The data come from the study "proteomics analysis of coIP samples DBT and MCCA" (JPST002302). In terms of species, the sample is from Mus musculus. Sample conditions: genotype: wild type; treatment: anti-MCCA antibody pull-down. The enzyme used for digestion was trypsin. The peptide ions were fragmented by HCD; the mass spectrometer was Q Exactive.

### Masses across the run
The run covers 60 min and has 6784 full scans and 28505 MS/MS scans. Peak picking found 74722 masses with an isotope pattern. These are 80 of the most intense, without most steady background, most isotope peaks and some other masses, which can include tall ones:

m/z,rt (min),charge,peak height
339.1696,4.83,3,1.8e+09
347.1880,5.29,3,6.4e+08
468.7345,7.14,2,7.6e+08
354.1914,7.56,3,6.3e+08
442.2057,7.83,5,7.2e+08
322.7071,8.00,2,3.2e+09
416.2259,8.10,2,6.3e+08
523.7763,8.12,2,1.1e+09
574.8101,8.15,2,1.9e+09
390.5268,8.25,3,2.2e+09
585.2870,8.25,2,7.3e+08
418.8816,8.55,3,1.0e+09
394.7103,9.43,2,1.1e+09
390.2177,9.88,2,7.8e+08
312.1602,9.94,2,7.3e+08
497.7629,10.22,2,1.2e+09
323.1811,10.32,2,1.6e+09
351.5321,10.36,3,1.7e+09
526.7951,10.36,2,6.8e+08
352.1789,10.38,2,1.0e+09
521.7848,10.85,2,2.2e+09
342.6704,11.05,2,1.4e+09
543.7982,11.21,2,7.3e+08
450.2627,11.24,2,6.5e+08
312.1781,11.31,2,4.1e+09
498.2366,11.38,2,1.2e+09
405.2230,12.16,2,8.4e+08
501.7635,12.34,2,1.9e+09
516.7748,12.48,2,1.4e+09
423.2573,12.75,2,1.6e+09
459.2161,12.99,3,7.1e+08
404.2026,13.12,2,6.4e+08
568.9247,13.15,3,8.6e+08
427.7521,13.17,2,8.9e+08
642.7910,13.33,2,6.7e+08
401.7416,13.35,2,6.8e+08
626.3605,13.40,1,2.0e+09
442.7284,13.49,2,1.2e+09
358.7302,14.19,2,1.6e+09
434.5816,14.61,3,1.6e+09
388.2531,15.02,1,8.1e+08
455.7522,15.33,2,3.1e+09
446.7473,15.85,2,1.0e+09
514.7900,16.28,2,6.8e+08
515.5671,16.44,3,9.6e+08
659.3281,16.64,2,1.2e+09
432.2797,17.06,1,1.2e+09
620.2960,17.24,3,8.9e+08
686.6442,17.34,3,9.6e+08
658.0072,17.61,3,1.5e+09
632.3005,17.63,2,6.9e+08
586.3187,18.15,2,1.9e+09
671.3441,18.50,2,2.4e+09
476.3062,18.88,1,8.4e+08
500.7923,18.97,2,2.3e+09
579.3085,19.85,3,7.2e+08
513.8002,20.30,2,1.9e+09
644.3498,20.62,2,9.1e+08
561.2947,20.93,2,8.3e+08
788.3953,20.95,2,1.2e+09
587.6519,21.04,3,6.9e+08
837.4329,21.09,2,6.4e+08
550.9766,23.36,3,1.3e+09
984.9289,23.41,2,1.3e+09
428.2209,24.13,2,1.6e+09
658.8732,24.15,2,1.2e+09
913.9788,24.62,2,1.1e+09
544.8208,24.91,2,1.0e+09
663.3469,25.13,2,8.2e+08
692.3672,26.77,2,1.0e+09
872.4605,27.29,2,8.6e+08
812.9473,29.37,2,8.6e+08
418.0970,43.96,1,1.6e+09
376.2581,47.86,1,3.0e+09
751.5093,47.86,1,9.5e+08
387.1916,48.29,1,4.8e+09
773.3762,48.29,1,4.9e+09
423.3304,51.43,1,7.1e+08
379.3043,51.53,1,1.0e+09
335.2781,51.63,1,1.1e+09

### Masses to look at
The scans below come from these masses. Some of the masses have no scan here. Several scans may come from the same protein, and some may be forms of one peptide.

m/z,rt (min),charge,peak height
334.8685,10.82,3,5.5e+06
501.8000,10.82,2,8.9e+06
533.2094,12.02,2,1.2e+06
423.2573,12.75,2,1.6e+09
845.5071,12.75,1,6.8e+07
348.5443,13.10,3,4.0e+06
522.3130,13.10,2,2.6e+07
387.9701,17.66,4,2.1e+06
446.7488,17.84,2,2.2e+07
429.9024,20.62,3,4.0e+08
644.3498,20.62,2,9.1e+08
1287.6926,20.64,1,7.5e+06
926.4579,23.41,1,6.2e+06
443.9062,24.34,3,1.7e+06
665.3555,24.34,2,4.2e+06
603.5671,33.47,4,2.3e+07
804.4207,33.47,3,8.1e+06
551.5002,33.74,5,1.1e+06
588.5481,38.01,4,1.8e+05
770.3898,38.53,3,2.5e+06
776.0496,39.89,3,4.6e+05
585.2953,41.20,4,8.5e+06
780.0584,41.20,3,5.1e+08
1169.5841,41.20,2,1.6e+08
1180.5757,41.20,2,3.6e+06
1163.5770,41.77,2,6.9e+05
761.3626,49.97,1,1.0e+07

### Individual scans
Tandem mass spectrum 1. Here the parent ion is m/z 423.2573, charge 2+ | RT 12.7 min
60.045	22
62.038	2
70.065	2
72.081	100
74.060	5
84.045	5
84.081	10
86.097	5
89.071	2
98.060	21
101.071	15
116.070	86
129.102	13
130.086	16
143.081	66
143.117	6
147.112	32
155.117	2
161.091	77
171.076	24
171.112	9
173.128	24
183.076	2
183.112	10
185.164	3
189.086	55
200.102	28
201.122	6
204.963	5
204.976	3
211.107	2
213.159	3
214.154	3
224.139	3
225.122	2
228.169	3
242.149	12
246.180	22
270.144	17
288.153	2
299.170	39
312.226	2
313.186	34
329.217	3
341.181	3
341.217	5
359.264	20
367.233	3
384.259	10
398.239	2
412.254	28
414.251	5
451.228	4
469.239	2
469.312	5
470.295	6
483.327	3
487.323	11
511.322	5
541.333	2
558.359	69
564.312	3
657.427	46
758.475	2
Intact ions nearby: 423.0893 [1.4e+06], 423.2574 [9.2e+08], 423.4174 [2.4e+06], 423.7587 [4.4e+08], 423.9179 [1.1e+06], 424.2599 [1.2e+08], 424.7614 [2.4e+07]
Annotation:
147.112	y1+
246.180	y2+
359.264	y3+
487.323	y4+
558.359	y5+
657.427	y6+
329.217	y6++
758.475	y7+
189.086	b2+
288.153	b3+
129.102	y1-H2O+
130.086	y1-NH3+
228.169	y2-H2O+
469.312	y4-H2O+
470.295	y4-NH3+
541.333	y5-NH3+
171.076	b2-H2O+
270.144	b3-H2O+
341.181	b4-H2O+
469.239	b5-H2O+
60.045	a1+
161.091	a2+
414.251	p-H2O++
143.117	VA-CO internal
171.112	VA internal
173.128	TV-CO internal
183.112	TV-H2O internal
185.164	LV-CO internal
200.102	AQ internal
201.122	TV internal
213.159	LV internal
214.154	QL-CO internal
242.149	QL internal
299.170	VAQ internal
313.186	AQL internal
341.217	QLV internal
412.254	VAQL internal
72.081	imm V
74.060	imm T
84.045	imm Q-NH3
84.081	imm K-NH3
86.097	imm L/I
101.071	imm Q
Top candidate: STVAQLVK
ID confidence: very strong
From: ATP synthase F(1) complex subunit alpha, mitochondrial (Atp5f1a, Q03265)

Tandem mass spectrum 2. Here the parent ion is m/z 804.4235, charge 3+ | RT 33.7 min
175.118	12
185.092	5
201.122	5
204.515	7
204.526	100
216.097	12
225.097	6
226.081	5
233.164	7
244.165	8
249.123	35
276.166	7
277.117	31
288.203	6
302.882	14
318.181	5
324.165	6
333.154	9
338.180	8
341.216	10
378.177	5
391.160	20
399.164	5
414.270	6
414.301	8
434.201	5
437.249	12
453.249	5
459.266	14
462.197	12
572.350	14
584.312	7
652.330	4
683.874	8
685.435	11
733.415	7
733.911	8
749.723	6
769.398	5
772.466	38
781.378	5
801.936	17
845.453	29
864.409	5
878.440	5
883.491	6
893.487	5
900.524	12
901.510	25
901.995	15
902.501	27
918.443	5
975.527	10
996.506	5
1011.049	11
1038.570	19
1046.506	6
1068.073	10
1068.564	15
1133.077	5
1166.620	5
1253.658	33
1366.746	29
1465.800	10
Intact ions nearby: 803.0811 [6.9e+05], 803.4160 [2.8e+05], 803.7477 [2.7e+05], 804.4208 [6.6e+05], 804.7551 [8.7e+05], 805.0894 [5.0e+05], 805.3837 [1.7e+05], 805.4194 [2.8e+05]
Annotation:
175.118	y1+
288.203	y2+
459.266	y4+
572.350	y5+
685.435	y6+
772.466	y7+
901.510	y8+
1038.570	y9+
1166.620	y10+
1253.658	y11+
1366.746	y12+
683.874	y12++
1465.800	y13+
801.936	y14++
845.453	y15++
901.995	y16++
975.527	y17++
1011.049	y18++
1068.073	y19++
277.117	b2+
391.160	b3+
462.197	b4+
883.491	y8-H2O+
893.487	y16-NH3++
996.506	b18-H2O++
249.123	a2+
434.201	a4+
201.122	LS internal
216.097	SQ internal
225.097	SH internal
324.165	SHV internal
333.154	NAF internal
338.180	LSH internal
437.249	LSHV internal
902.501	y16++ isotope
Top candidate: FENAFLSHVISQHQ(+0.98)SLLGNIR
ID confidence: strong
From: ATP synthase F(1) complex subunit alpha, mitochondrial (Atp5f1a, Q03265)

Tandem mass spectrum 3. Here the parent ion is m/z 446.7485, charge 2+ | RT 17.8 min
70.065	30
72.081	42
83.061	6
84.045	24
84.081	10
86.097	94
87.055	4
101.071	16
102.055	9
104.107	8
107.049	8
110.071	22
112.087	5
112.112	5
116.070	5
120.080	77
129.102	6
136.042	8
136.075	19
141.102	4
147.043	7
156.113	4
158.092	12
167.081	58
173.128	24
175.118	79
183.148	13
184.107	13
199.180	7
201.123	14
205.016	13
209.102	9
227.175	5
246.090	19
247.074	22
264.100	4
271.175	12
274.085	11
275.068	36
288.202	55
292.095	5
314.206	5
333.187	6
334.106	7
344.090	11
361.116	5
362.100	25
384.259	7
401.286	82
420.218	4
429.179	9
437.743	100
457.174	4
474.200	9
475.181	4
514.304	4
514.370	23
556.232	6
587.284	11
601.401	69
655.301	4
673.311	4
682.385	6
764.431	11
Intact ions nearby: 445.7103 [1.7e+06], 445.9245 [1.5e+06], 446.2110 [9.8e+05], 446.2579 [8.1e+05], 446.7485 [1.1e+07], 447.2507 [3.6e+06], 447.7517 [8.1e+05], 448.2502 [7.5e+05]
Annotation:
175.118	y1+
288.202	y2+
401.286	y3+
514.370	y4+
601.401	y5+
764.431	y6+
292.095	b2+
158.092	y1-NH3+
271.175	y2-NH3+
384.259	y3-NH3+
274.085	b2-H2O+
275.068	b2-NH3+
361.116	b3-H2O+
362.100	b3-NH3+
474.200	b4-H2O+
475.181	b4-NH3+
587.284	b5-H2O+
101.071	a1+
264.100	a2+
437.743	p-H2O++
173.128	SL-CO internal
199.180	LL-CO internal
201.123	SL internal
227.175	LL internal
314.206	SLL internal
84.045	imm Q-NH3
86.097	imm L/I
112.087	imm R-NH3
Top candidate: QM(+31.99)SLLLR
ID confidence: strong
From: ATP synthase F(1) complex subunit alpha, mitochondrial (Atp5f1a, Q03265)

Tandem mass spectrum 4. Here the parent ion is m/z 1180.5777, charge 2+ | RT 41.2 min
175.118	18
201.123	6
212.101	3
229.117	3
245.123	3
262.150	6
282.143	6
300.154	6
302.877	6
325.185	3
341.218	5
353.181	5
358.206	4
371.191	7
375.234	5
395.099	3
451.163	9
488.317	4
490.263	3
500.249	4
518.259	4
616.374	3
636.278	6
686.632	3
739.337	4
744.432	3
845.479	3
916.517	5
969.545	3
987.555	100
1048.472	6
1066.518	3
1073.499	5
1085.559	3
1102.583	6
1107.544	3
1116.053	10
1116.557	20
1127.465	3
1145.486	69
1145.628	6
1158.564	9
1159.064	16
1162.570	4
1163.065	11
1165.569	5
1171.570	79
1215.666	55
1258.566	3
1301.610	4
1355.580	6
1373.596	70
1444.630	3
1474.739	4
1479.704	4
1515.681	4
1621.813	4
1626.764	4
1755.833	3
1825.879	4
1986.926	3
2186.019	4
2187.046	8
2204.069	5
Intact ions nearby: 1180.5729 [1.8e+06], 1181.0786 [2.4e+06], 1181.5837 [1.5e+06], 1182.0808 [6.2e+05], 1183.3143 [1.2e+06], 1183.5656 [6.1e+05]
Annotation: no ion series assigned
Top candidate: no peptide assigned

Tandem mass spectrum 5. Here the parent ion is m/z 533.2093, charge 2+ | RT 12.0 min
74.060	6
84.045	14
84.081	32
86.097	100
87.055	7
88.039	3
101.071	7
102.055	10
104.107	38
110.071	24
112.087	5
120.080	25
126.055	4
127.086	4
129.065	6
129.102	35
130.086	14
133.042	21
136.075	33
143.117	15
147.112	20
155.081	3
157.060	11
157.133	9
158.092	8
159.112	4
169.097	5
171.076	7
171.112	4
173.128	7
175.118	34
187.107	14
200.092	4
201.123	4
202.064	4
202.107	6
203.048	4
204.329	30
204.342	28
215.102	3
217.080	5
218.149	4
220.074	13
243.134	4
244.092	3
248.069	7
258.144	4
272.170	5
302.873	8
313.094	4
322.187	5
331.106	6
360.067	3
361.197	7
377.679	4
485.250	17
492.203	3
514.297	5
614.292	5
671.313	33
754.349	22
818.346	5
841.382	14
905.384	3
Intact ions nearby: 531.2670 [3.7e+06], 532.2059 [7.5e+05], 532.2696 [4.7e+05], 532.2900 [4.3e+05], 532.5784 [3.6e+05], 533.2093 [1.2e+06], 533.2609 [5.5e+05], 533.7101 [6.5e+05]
Annotation:
175.118	y1+
322.187	y2+
485.250	y3+
614.292	y4+
671.313	y5+
818.346	y6+
905.384	y7+
248.069	b2+
158.092	y1-NH3+
754.349	y6-CH4SO+
841.382	y7-CH4SO+
331.106	b3-CH4SO+
133.042	a1+
220.074	a2+
84.045	imm E-H2O
102.055	imm E
112.087	imm R-NH3
120.080	imm F
136.075	imm Y
Top candidate: C(+57.02)SM(+15.99)GEYFR
ID confidence: very strong
From: ATP synthase F(1) complex subunit alpha, mitochondrial (Atp5f1a, Q03265)

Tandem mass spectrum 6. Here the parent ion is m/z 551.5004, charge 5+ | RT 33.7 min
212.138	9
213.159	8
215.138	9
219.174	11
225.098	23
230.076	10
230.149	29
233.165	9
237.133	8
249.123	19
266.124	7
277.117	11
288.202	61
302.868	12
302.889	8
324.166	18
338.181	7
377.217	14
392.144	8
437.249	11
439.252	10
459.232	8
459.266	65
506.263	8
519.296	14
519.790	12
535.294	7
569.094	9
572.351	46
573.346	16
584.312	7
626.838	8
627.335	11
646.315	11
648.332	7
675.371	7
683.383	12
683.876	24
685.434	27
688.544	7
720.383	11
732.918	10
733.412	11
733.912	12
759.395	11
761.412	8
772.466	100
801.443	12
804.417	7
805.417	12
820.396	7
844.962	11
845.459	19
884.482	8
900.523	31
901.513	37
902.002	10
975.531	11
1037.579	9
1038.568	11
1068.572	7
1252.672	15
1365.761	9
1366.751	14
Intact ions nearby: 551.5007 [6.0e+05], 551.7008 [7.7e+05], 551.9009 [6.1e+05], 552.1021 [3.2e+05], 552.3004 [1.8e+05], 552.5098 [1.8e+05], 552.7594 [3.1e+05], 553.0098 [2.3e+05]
Compared with scan 2, the neutral mass is about 342.22 Da heavier. Shared peaks include that scan's y2+, y4+, y5+, y6+ and y7+.
Annotation:
288.202	y2+
459.266	y4+
572.351	y5+
685.434	y6+
772.466	y7+
900.523	y8+
1037.579	y9+
519.296	y9++
1252.672	y11+
626.838	y11++
1365.761	y12+
683.383	y12++
732.918	y13++
801.443	y14++
844.962	y15++
901.513	y16++
804.417	y21+++
215.138	b2+
212.138	TK-H2O internal
213.159	VI internal
225.098	SH internal
230.149	TK internal
237.133	HV internal
249.123	FE-CO internal
266.124	QH internal
277.117	FE internal
324.166	SHV internal
338.181	LSH internal
377.217	TKF internal
392.144	FEN(+0.98) internal
437.249	LSHV internal
506.263	TKFE internal
627.335	y11++ isotope
845.459	y15++ isotope
Top candidate: ITKFEN(+0.98)AFLSHVISQHQSLLGNIR
ID confidence: weak
Runners-up: ITKFENAFLSHVISQHQSLLGNIR via the M+1 peak [very weak]; ITKFENAFLSHVISQHQ(+0.98)SLLGNIR [very weak]
From: ATP synthase F(1) complex subunit alpha, mitochondrial (Atp5f1a, Q03265), if the peptide is right

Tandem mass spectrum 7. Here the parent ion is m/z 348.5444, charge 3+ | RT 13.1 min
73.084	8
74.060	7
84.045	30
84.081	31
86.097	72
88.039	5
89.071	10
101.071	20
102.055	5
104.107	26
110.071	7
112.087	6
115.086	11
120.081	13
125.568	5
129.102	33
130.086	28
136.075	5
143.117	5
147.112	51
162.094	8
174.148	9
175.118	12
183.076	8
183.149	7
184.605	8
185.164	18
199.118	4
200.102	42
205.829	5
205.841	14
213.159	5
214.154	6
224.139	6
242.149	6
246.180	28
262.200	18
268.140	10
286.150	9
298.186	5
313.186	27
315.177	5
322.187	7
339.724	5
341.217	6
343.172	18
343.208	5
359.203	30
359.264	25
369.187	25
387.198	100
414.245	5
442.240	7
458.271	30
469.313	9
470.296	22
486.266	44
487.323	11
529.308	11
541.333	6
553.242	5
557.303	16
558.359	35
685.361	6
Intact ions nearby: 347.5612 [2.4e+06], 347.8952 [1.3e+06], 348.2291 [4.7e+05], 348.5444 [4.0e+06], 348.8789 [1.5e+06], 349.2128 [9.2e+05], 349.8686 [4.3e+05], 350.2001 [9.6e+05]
Against scan 1, the neutral mass is about 198.11 Da heavier. Shared peaks include that scan's y1+, y2+, y3+, y4+ and y5+. Shifted by that mass: scan 1's b2+ to 387.198 (b3+ here), b3+ to 486.266 (b4+ here).
Annotation:
147.112	y1+
74.060	y1++
246.180	y2+
359.264	y3+
487.323	y4+
558.359	y5+
199.118	b1+
286.150	b2+
387.198	b3+
486.266	b4+
557.303	b5+
685.361	b6+
129.102	y1-H2O+
130.086	y1-NH3+
469.313	y4-H2O+
470.296	y4-NH3+
541.333	y5-NH3+
268.140	b2-H2O+
369.187	b3-H2O+
359.203	a3+
458.271	a4+
529.308	a5+
185.164	LV-CO internal
200.102	AQ internal
213.159	LV internal
214.154	QL-CO internal
242.149	QL internal
313.186	AQL internal
341.217	QLV internal
84.045	imm Q-NH3
84.081	imm K-NH3
86.097	imm L/I
101.071	imm Q
112.087	imm R-NH3
Top candidate: (+42.01)-RSTVAQLVK
ID confidence: strong
From: ATP synthase F(1) complex subunit alpha, mitochondrial (Atp5f1a, Q03265)

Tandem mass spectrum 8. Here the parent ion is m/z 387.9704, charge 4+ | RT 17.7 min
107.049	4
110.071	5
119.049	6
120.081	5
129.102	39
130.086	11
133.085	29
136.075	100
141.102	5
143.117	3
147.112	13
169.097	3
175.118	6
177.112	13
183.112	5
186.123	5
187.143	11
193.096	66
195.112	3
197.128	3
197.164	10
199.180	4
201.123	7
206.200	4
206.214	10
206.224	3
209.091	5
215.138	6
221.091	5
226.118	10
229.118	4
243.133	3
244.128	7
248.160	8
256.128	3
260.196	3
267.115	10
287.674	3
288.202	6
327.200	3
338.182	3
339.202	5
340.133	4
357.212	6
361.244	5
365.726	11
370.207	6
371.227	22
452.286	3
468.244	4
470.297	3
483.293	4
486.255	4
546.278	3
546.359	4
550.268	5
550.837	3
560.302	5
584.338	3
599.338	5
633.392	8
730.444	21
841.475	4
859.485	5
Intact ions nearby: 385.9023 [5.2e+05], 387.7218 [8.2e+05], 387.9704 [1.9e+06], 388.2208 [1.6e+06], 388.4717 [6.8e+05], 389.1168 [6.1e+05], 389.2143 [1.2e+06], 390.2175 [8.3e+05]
Annotation:
147.112	y1+
248.160	y2+
361.244	y3+
546.359	y4+
633.392	y5+
730.444	y6+
365.726	y6++
859.485	y7+
550.837	y9++
221.091	b2+
129.102	y1-H2O+
130.086	y1-NH3+
357.212	y6-NH3++
841.475	y7-H2O+
599.338	y10-H2O++
193.096	a2+
187.143	IT-CO internal
197.128	IT-H2O internal
201.123	LD-CO internal
215.138	IT internal
229.118	LD internal
243.133	LE internal
244.128	DK internal
370.207	PSK(+57.02) internal
371.227	KLE internal
470.297	LDKL internal
483.293	PSK(+57.02)I internal
486.255	DKLE internal
584.338	PSK(+57.02)IT internal
136.075	imm Y
Top candidate: GYLDKLEPSK(+57.02)ITK
ID confidence: strong
From: ATP synthase F(1) complex subunit alpha, mitochondrial (Atp5f1a, Q03265)

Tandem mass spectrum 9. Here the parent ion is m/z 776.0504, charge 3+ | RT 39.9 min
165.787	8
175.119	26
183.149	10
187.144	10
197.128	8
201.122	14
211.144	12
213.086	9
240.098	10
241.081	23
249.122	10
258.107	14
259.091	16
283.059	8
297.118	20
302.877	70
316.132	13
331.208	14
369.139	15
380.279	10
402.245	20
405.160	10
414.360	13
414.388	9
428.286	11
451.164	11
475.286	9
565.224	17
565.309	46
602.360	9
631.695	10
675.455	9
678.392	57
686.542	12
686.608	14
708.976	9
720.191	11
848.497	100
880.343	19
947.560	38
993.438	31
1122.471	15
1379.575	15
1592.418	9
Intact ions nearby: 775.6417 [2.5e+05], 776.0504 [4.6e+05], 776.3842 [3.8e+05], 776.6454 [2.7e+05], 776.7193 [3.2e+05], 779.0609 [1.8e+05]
Annotation:
175.119	y1+
331.208	y3+
402.245	y4+
565.309	y5+
678.392	y6+
848.497	y8+
947.560	y9+
565.224	b5+
880.343	b8+
993.438	b9+
1122.471	b10+
1379.575	b12+
297.118	b3-H2O+
240.098	EQ-H2O internal
241.081	EE-H2O internal
258.107	EQ internal
259.091	EE internal
316.132	PM(+15.99)A internal
Top candidate: Q(+0.98)GQYSPM(+15.99)AIEEQVAVIYAGVR
ID confidence: weak
Runners-up: QGQ(+0.98)YSPM(+15.99)AIEEQVAVIYAGVR [very weak]; Q(+0.98)GQYSP(+15.99)MAIEEQVAVIYAGVR [very weak]
Same sequence; the site is what is uncertain.
From: ATP synthase F(1) complex subunit alpha, mitochondrial (Atp5f1a, Q03265)

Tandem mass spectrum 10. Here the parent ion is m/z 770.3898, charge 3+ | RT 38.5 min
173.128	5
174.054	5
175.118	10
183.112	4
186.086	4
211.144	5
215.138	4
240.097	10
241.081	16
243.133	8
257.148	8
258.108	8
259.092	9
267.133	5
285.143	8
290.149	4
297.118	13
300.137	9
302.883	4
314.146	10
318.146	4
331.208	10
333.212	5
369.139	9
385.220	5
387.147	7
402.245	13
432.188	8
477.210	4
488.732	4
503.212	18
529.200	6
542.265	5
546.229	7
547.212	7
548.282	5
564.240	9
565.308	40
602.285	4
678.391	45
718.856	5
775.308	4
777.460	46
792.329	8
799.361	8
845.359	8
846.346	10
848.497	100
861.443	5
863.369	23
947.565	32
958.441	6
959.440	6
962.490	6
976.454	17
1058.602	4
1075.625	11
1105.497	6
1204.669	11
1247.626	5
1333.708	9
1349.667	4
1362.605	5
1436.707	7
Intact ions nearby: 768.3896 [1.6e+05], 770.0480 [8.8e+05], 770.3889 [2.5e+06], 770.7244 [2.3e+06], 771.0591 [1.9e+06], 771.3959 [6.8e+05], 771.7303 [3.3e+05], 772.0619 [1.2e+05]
Annotation:
175.118	y1+
331.208	y3+
402.245	y4+
565.308	y5+
678.391	y6+
777.460	y7+
848.497	y8+
947.565	y9+
1075.625	y10+
1204.669	y11+
1333.708	y12+
186.086	b2+
314.146	b3+
477.210	b4+
564.240	b5+
792.329	b7+
863.369	b8+
976.454	b9+
1105.497	b10+
1362.605	b12+
385.220	y4-NH3+
548.282	y5-NH3+
1058.602	y10-NH3+
297.118	b3-NH3+
546.229	b5-H2O+
547.212	b5-NH3+
775.308	b7-NH3+
845.359	b8-H2O+
846.346	b8-NH3+
958.441	b9-H2O+
215.138	IE-CO internal
240.097	EQ-H2O internal
241.081	EE-H2O internal
243.133	IE internal
258.108	EQ internal
259.092	EE internal
300.137	PMA internal
542.265	PMAIE internal
959.440	b9-H2O+ isotope
Top candidate: QGQYSPMAIEEQVAVIYAGVR
ID confidence: very strong
From: ATP synthase F(1) complex subunit alpha, mitochondrial (Atp5f1a, Q03265)

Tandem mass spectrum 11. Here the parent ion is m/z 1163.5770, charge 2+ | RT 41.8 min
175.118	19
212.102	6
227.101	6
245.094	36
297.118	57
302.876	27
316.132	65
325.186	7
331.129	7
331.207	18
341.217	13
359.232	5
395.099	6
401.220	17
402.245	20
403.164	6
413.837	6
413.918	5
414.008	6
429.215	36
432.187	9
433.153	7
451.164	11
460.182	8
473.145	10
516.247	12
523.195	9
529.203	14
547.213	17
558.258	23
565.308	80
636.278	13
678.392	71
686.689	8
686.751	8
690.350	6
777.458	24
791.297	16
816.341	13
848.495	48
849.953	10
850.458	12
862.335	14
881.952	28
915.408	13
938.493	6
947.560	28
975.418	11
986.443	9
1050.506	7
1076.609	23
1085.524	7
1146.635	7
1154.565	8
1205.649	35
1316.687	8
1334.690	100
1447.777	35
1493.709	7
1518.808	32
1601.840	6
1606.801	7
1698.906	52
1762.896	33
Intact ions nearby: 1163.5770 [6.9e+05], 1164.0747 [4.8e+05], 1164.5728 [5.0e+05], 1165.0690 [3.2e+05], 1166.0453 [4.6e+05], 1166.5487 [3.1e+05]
Compared with scan 10, this peptide measures about 16.99 Da heavier. Recurring here: scan 10's y1+, y3+, y4+, y5+, y6+, y7+, y8+ and y9+.
Annotation:
175.118	y1+
331.207	y3+
402.245	y4+
565.308	y5+
678.392	y6+
777.458	y7+
848.495	y8+
947.560	y9+
1076.609	y10+
1205.649	y11+
1334.690	y12+
1447.777	y13+
1518.808	y14+
1762.896	y16+
881.952	y16++
1316.687	y12-H2O+
1601.840	y15-CH4SO+
1698.906	y16-CH4SO+
849.953	y16-CH4SO++
297.118	b3-NH3+
460.182	b4-NH3+
547.213	b5-NH3+
791.297	b7-NH3+
862.335	b8-NH3+
975.418	b9-NH3+
1154.565	p-H2O++
245.094	PM(+15.99) internal
316.132	PM(+15.99)A internal
403.164	SPM(+15.99)A internal
429.215	PM(+15.99)AI internal
558.258	PM(+15.99)AIE internal
850.458	y16-CH4SO++ isotope
Top candidate: QGQYSPM(+15.99)AIEEQ(+0.98)VAVIYAGVR
ID confidence: strong
Runners-up: QGQYSP(+15.99)MAIEEQ(+0.98)VAVIYAGVR [very weak]
Same sequence; the site is what is uncertain.
From: ATP synthase F(1) complex subunit alpha, mitochondrial (Atp5f1a, Q03265)

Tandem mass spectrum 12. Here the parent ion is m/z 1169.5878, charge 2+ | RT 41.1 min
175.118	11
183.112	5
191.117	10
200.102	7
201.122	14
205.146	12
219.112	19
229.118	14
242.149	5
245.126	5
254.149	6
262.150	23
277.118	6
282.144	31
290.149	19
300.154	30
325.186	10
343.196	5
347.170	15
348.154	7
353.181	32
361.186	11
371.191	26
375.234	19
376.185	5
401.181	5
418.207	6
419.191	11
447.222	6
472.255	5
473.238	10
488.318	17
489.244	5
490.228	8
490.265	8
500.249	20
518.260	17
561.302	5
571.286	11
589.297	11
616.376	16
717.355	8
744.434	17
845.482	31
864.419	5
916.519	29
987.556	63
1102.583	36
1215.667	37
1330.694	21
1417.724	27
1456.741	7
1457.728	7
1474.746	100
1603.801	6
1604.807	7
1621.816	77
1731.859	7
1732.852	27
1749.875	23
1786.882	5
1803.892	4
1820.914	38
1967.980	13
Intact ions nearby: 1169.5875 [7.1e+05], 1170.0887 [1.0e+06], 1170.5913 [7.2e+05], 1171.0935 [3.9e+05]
Annotation:
175.118	y1+
262.150	y2+
375.234	y3+
488.318	y4+
616.376	y5+
744.434	y6+
845.482	y7+
916.519	y8+
987.556	y9+
1102.583	y10+
1215.667	y11+
1330.694	y12+
1417.724	y13+
1474.746	y14+
1621.816	y15+
1749.875	y16+
1820.914	y17+
1967.980	y18+
229.118	b2+
300.154	b3+
371.191	b4+
518.260	b5+
589.297	b6+
717.355	b7+
864.419	b8+
245.126	y2-NH3+
1456.741	y14-H2O+
1457.728	y14-NH3+
1603.801	y15-H2O+
1731.859	y16-H2O+
1732.852	y16-NH3+
1803.892	y17-NH3+
282.144	b3-H2O+
353.181	b4-H2O+
500.249	b5-H2O+
571.286	b6-H2O+
201.122	a2+
343.196	a4+
490.265	a5+
561.302	a6+
191.117	AF-CO internal
200.102	AQ internal
219.112	AF internal
242.149	QL internal
290.149	AAF internal
347.170	FAQ internal
361.186	AAFA internal
418.207	AFAQ internal
1604.807	y15-H2O+ isotope
Top candidate: EVAAFAQFGSDLDAATQQLLSR
ID confidence: very strong
From: ATP synthase F(1) complex subunit alpha, mitochondrial (Atp5f1a, Q03265)

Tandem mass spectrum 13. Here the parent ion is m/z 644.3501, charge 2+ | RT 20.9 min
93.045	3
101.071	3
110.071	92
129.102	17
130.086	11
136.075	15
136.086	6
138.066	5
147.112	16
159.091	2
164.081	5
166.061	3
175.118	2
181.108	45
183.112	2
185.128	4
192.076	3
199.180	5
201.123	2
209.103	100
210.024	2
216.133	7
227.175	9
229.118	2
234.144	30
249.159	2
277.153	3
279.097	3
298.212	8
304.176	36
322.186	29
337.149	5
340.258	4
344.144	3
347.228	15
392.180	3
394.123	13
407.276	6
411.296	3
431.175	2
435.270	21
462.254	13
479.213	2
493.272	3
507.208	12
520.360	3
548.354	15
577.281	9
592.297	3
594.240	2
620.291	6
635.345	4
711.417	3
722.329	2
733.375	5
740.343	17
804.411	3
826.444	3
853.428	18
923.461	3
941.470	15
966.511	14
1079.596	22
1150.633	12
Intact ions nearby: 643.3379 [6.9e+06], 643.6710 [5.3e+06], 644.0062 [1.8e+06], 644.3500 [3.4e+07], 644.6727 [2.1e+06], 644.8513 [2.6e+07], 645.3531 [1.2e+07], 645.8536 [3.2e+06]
Annotation:
147.112	y1+
234.144	y2+
347.228	y3+
462.254	y4+
577.281	y5+
740.343	y6+
853.428	y7+
966.511	y8+
1079.596	y9+
1150.633	y10+
209.103	b2+
322.186	b3+
435.270	b4+
548.354	b5+
711.417	b6+
826.444	b7+
941.470	b8+
129.102	y1-H2O+
130.086	y1-NH3+
216.133	y2-H2O+
722.329	y6-H2O+
304.176	b3-H2O+
923.461	b8-H2O+
181.108	a2+
407.276	a4+
520.360	a5+
635.345	p-H2O++
183.112	LS-H2O internal
185.128	AL internal
199.180	LI-CO internal
201.123	LS internal
227.175	LI internal
229.118	DL internal
249.159	IY-CO internal
277.153	IY internal
279.097	YD internal
298.212	ALI internal
340.258	LII internal
344.144	DDL internal
392.180	IYD internal
394.123	YDD internal
411.296	ALII internal
431.175	DDLS internal
507.208	IYDD internal
110.071	imm H
136.075	imm Y
Top candidate: HALIIYDDLSK
ID confidence: very strong
From: ATP synthase F(1) complex subunit alpha, mitochondrial (Atp5f1a, Q03265)

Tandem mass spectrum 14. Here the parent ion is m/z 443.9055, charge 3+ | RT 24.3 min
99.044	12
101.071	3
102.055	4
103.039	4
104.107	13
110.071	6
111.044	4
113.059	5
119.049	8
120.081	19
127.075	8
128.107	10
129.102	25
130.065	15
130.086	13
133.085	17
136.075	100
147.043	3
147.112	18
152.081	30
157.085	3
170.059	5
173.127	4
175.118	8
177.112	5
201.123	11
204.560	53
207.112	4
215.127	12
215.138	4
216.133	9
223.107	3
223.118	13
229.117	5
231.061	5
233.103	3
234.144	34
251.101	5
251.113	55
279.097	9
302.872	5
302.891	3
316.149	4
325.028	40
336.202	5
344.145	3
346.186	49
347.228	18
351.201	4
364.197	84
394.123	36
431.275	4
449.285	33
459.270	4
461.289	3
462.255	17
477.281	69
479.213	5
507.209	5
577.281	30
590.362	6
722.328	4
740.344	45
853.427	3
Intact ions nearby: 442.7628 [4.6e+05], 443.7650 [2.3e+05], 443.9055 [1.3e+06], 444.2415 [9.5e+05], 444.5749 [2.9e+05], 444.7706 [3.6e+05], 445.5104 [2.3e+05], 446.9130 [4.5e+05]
Relative to scan 13, the neutral mass is about 42.01 Da heavier. Shared peaks include that scan's y1+, y2+, y3+, y4+, y5+, y6+ and y7+. Shifted by that mass: that scan's b2+ to 251.113, b3+ to 364.197, b4+ to 477.281, b5+ to 590.362.
Annotation:
147.112	y1+
234.144	y2+
347.228	y3+
462.255	y4+
577.281	y5+
740.344	y6+
853.427	y7+
251.113	b2+
364.197	b3+
477.281	b4+
590.362	b5+
129.102	y1-H2O+
130.086	y1-NH3+
216.133	y2-H2O+
722.328	y6-H2O+
233.103	b2-H2O+
346.186	b3-H2O+
459.270	b4-H2O+
152.081	a1+
223.118	a2+
336.202	a3+
449.285	a4+
173.127	LS-CO internal
201.123	LS internal
229.117	DL internal
231.061	DD internal
251.101	YD-CO internal
279.097	YD internal
316.149	DLS internal
344.145	DDL internal
394.123	YDD internal
507.209	IYDD internal
110.071	imm H
136.075	imm Y
Top candidate: (+42.01)-HALIIYDDLSK
ID confidence: strong
From: ATP synthase F(1) complex subunit alpha, mitochondrial (Atp5f1a, Q03265)

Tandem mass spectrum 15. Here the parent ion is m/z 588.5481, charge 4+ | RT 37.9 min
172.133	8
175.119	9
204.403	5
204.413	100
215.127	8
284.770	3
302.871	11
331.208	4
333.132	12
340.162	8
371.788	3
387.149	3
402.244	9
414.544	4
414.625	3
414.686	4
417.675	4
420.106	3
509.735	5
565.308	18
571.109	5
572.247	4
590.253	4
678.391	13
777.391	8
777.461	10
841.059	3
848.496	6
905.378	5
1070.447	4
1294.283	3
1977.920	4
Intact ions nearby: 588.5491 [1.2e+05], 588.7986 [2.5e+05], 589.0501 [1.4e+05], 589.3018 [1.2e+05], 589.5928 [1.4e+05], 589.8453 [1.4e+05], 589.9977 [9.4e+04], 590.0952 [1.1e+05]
Against scan 11, the neutral mass is about 25.02 Da heavier. Recurring here: scan 11's y1+, y3+, y4+, y5+, y6+, y7+ and y8+.
Annotation:
175.119	y1+
331.208	y3+
402.244	y4+
565.308	y5+
678.391	y6+
777.461	y7+
848.496	y8+
340.162	b3+
590.253	b5+
905.378	b8+
572.247	b5-H2O+
387.149	EEQ internal
Top candidate: (+26.02)-QGQYSPM(+15.99)AIEEQVAVIYAGVR
ID confidence: moderate
Runners-up: (+26.02)-QGQYSP(+15.99)MAIEEQVAVIYAGVR [very weak]
Same sequence; the site is what is uncertain.
From: ATP synthase F(1) complex subunit alpha, mitochondrial (Atp5f1a, Q03265)

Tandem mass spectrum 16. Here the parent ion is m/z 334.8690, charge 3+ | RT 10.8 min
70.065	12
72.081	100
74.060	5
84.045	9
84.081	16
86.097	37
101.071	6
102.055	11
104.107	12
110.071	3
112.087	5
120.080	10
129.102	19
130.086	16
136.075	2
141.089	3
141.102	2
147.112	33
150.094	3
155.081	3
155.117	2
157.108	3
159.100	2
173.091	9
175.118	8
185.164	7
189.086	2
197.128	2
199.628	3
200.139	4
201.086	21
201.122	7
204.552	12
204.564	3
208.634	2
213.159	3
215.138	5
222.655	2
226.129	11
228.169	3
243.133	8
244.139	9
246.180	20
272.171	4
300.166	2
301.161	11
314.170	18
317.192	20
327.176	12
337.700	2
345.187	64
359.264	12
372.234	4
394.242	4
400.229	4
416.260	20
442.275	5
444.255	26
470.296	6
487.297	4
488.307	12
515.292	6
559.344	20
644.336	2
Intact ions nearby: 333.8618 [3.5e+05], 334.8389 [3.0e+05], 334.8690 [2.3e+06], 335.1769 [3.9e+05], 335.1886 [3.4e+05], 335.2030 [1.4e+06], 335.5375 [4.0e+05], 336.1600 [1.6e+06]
Against scan 7, this peptide measures about 41.03 Da lighter. The peaks in common include scan 7's y1+, y1++, y2+ and y3+. Moved by the same mass: scan 7's b6+ to 644.336.
Annotation:
147.112	y1+
74.060	y1++
246.180	y2+
359.264	y3+
488.307	y4+
559.344	y5+
244.139	b2+
345.187	b3+
444.255	b4+
515.292	b5+
644.336	b6+
129.102	y1-H2O+
130.086	y1-NH3+
228.169	y2-H2O+
470.296	y4-H2O+
226.129	b2-H2O+
327.176	b3-H2O+
317.192	a3+
416.260	a4+
487.297	a5+
173.091	AQ(+0.98)-CO internal
185.164	LV-CO internal
189.086	ST internal
201.086	AQ(+0.98) internal
201.122	TV internal
213.159	LV internal
215.138	Q(+0.98)L-CO internal
243.133	Q(+0.98)L internal
314.170	AQ(+0.98)L internal
72.081	imm V
84.081	imm K-NH3
86.097	imm L/I
112.087	imm R-NH3
Top candidate: RSTVAQ(+0.98)LVK
ID confidence: very strong
From: ATP synthase F(1) complex subunit alpha, mitochondrial (Atp5f1a, Q03265)

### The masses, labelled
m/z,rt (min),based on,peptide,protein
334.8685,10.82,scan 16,RSTVAQ(+0.98)LVK,Atp5f1a
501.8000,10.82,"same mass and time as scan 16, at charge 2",RSTVAQ(+0.98)LVK,Atp5f1a
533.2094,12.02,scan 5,C(+57.02)SM(+15.99)GEYFR,Atp5f1a
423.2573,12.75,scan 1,STVAQLVK,Atp5f1a
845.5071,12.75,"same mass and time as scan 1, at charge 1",STVAQLVK,Atp5f1a
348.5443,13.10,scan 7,(+42.01)-RSTVAQLVK,Atp5f1a
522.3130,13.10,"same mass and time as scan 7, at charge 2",(+42.01)-RSTVAQLVK,Atp5f1a
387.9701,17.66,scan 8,GYLDKLEPSK(+57.02)ITK,Atp5f1a
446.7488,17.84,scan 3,QM(+31.99)SLLLR,Atp5f1a
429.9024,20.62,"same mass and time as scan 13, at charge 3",HALIIYDDLSK,Atp5f1a
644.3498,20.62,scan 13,HALIIYDDLSK,Atp5f1a
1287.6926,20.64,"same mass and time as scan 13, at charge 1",HALIIYDDLSK,Atp5f1a
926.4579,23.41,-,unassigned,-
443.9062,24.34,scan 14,(+42.01)-HALIIYDDLSK,Atp5f1a
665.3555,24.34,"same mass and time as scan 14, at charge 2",(+42.01)-HALIIYDDLSK,Atp5f1a
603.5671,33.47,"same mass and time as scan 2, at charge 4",FENAFLSHVISQHQ(+0.98)SLLGNIR,Atp5f1a
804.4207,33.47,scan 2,FENAFLSHVISQHQ(+0.98)SLLGNIR,Atp5f1a
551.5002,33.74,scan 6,ITKFEN(+0.98)AFLSHVISQHQSLLGNIR (uncertain),"Atp5f1a, if the peptide is right"
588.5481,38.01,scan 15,(+26.02)-QGQYSPM(+15.99)AIEEQVAVIYAGVR (site uncertain),Atp5f1a
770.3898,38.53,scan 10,QGQYSPMAIEEQVAVIYAGVR,Atp5f1a
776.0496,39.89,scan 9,Q(+0.98)GQYSPM(+15.99)AIEEQVAVIYAGVR (site uncertain),Atp5f1a
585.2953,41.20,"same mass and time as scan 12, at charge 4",EVAAFAQFGSDLDAATQQLLSR,Atp5f1a
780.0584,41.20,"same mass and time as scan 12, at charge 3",EVAAFAQFGSDLDAATQQLLSR,Atp5f1a
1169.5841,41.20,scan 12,EVAAFAQFGSDLDAATQQLLSR,Atp5f1a
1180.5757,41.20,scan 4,unassigned,-
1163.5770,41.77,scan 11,QGQYSPM(+15.99)AIEEQ(+0.98)VAVIYAGVR (site uncertain),Atp5f1a
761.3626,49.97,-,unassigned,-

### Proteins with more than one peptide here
- Scans 1, 2, 3, 5, 7, 8, 9, 10, 11, 12, 13, 14, 15 and 16: 9 peptides of ATP synthase F(1) complex subunit alpha, mitochondrial (Atp5f1a, Q03265). These scans cover residues 253-261, 294-301, 306-316, 323-329, 442-463 and 473-527 of its 553 residues. Scan 6 may belong here too.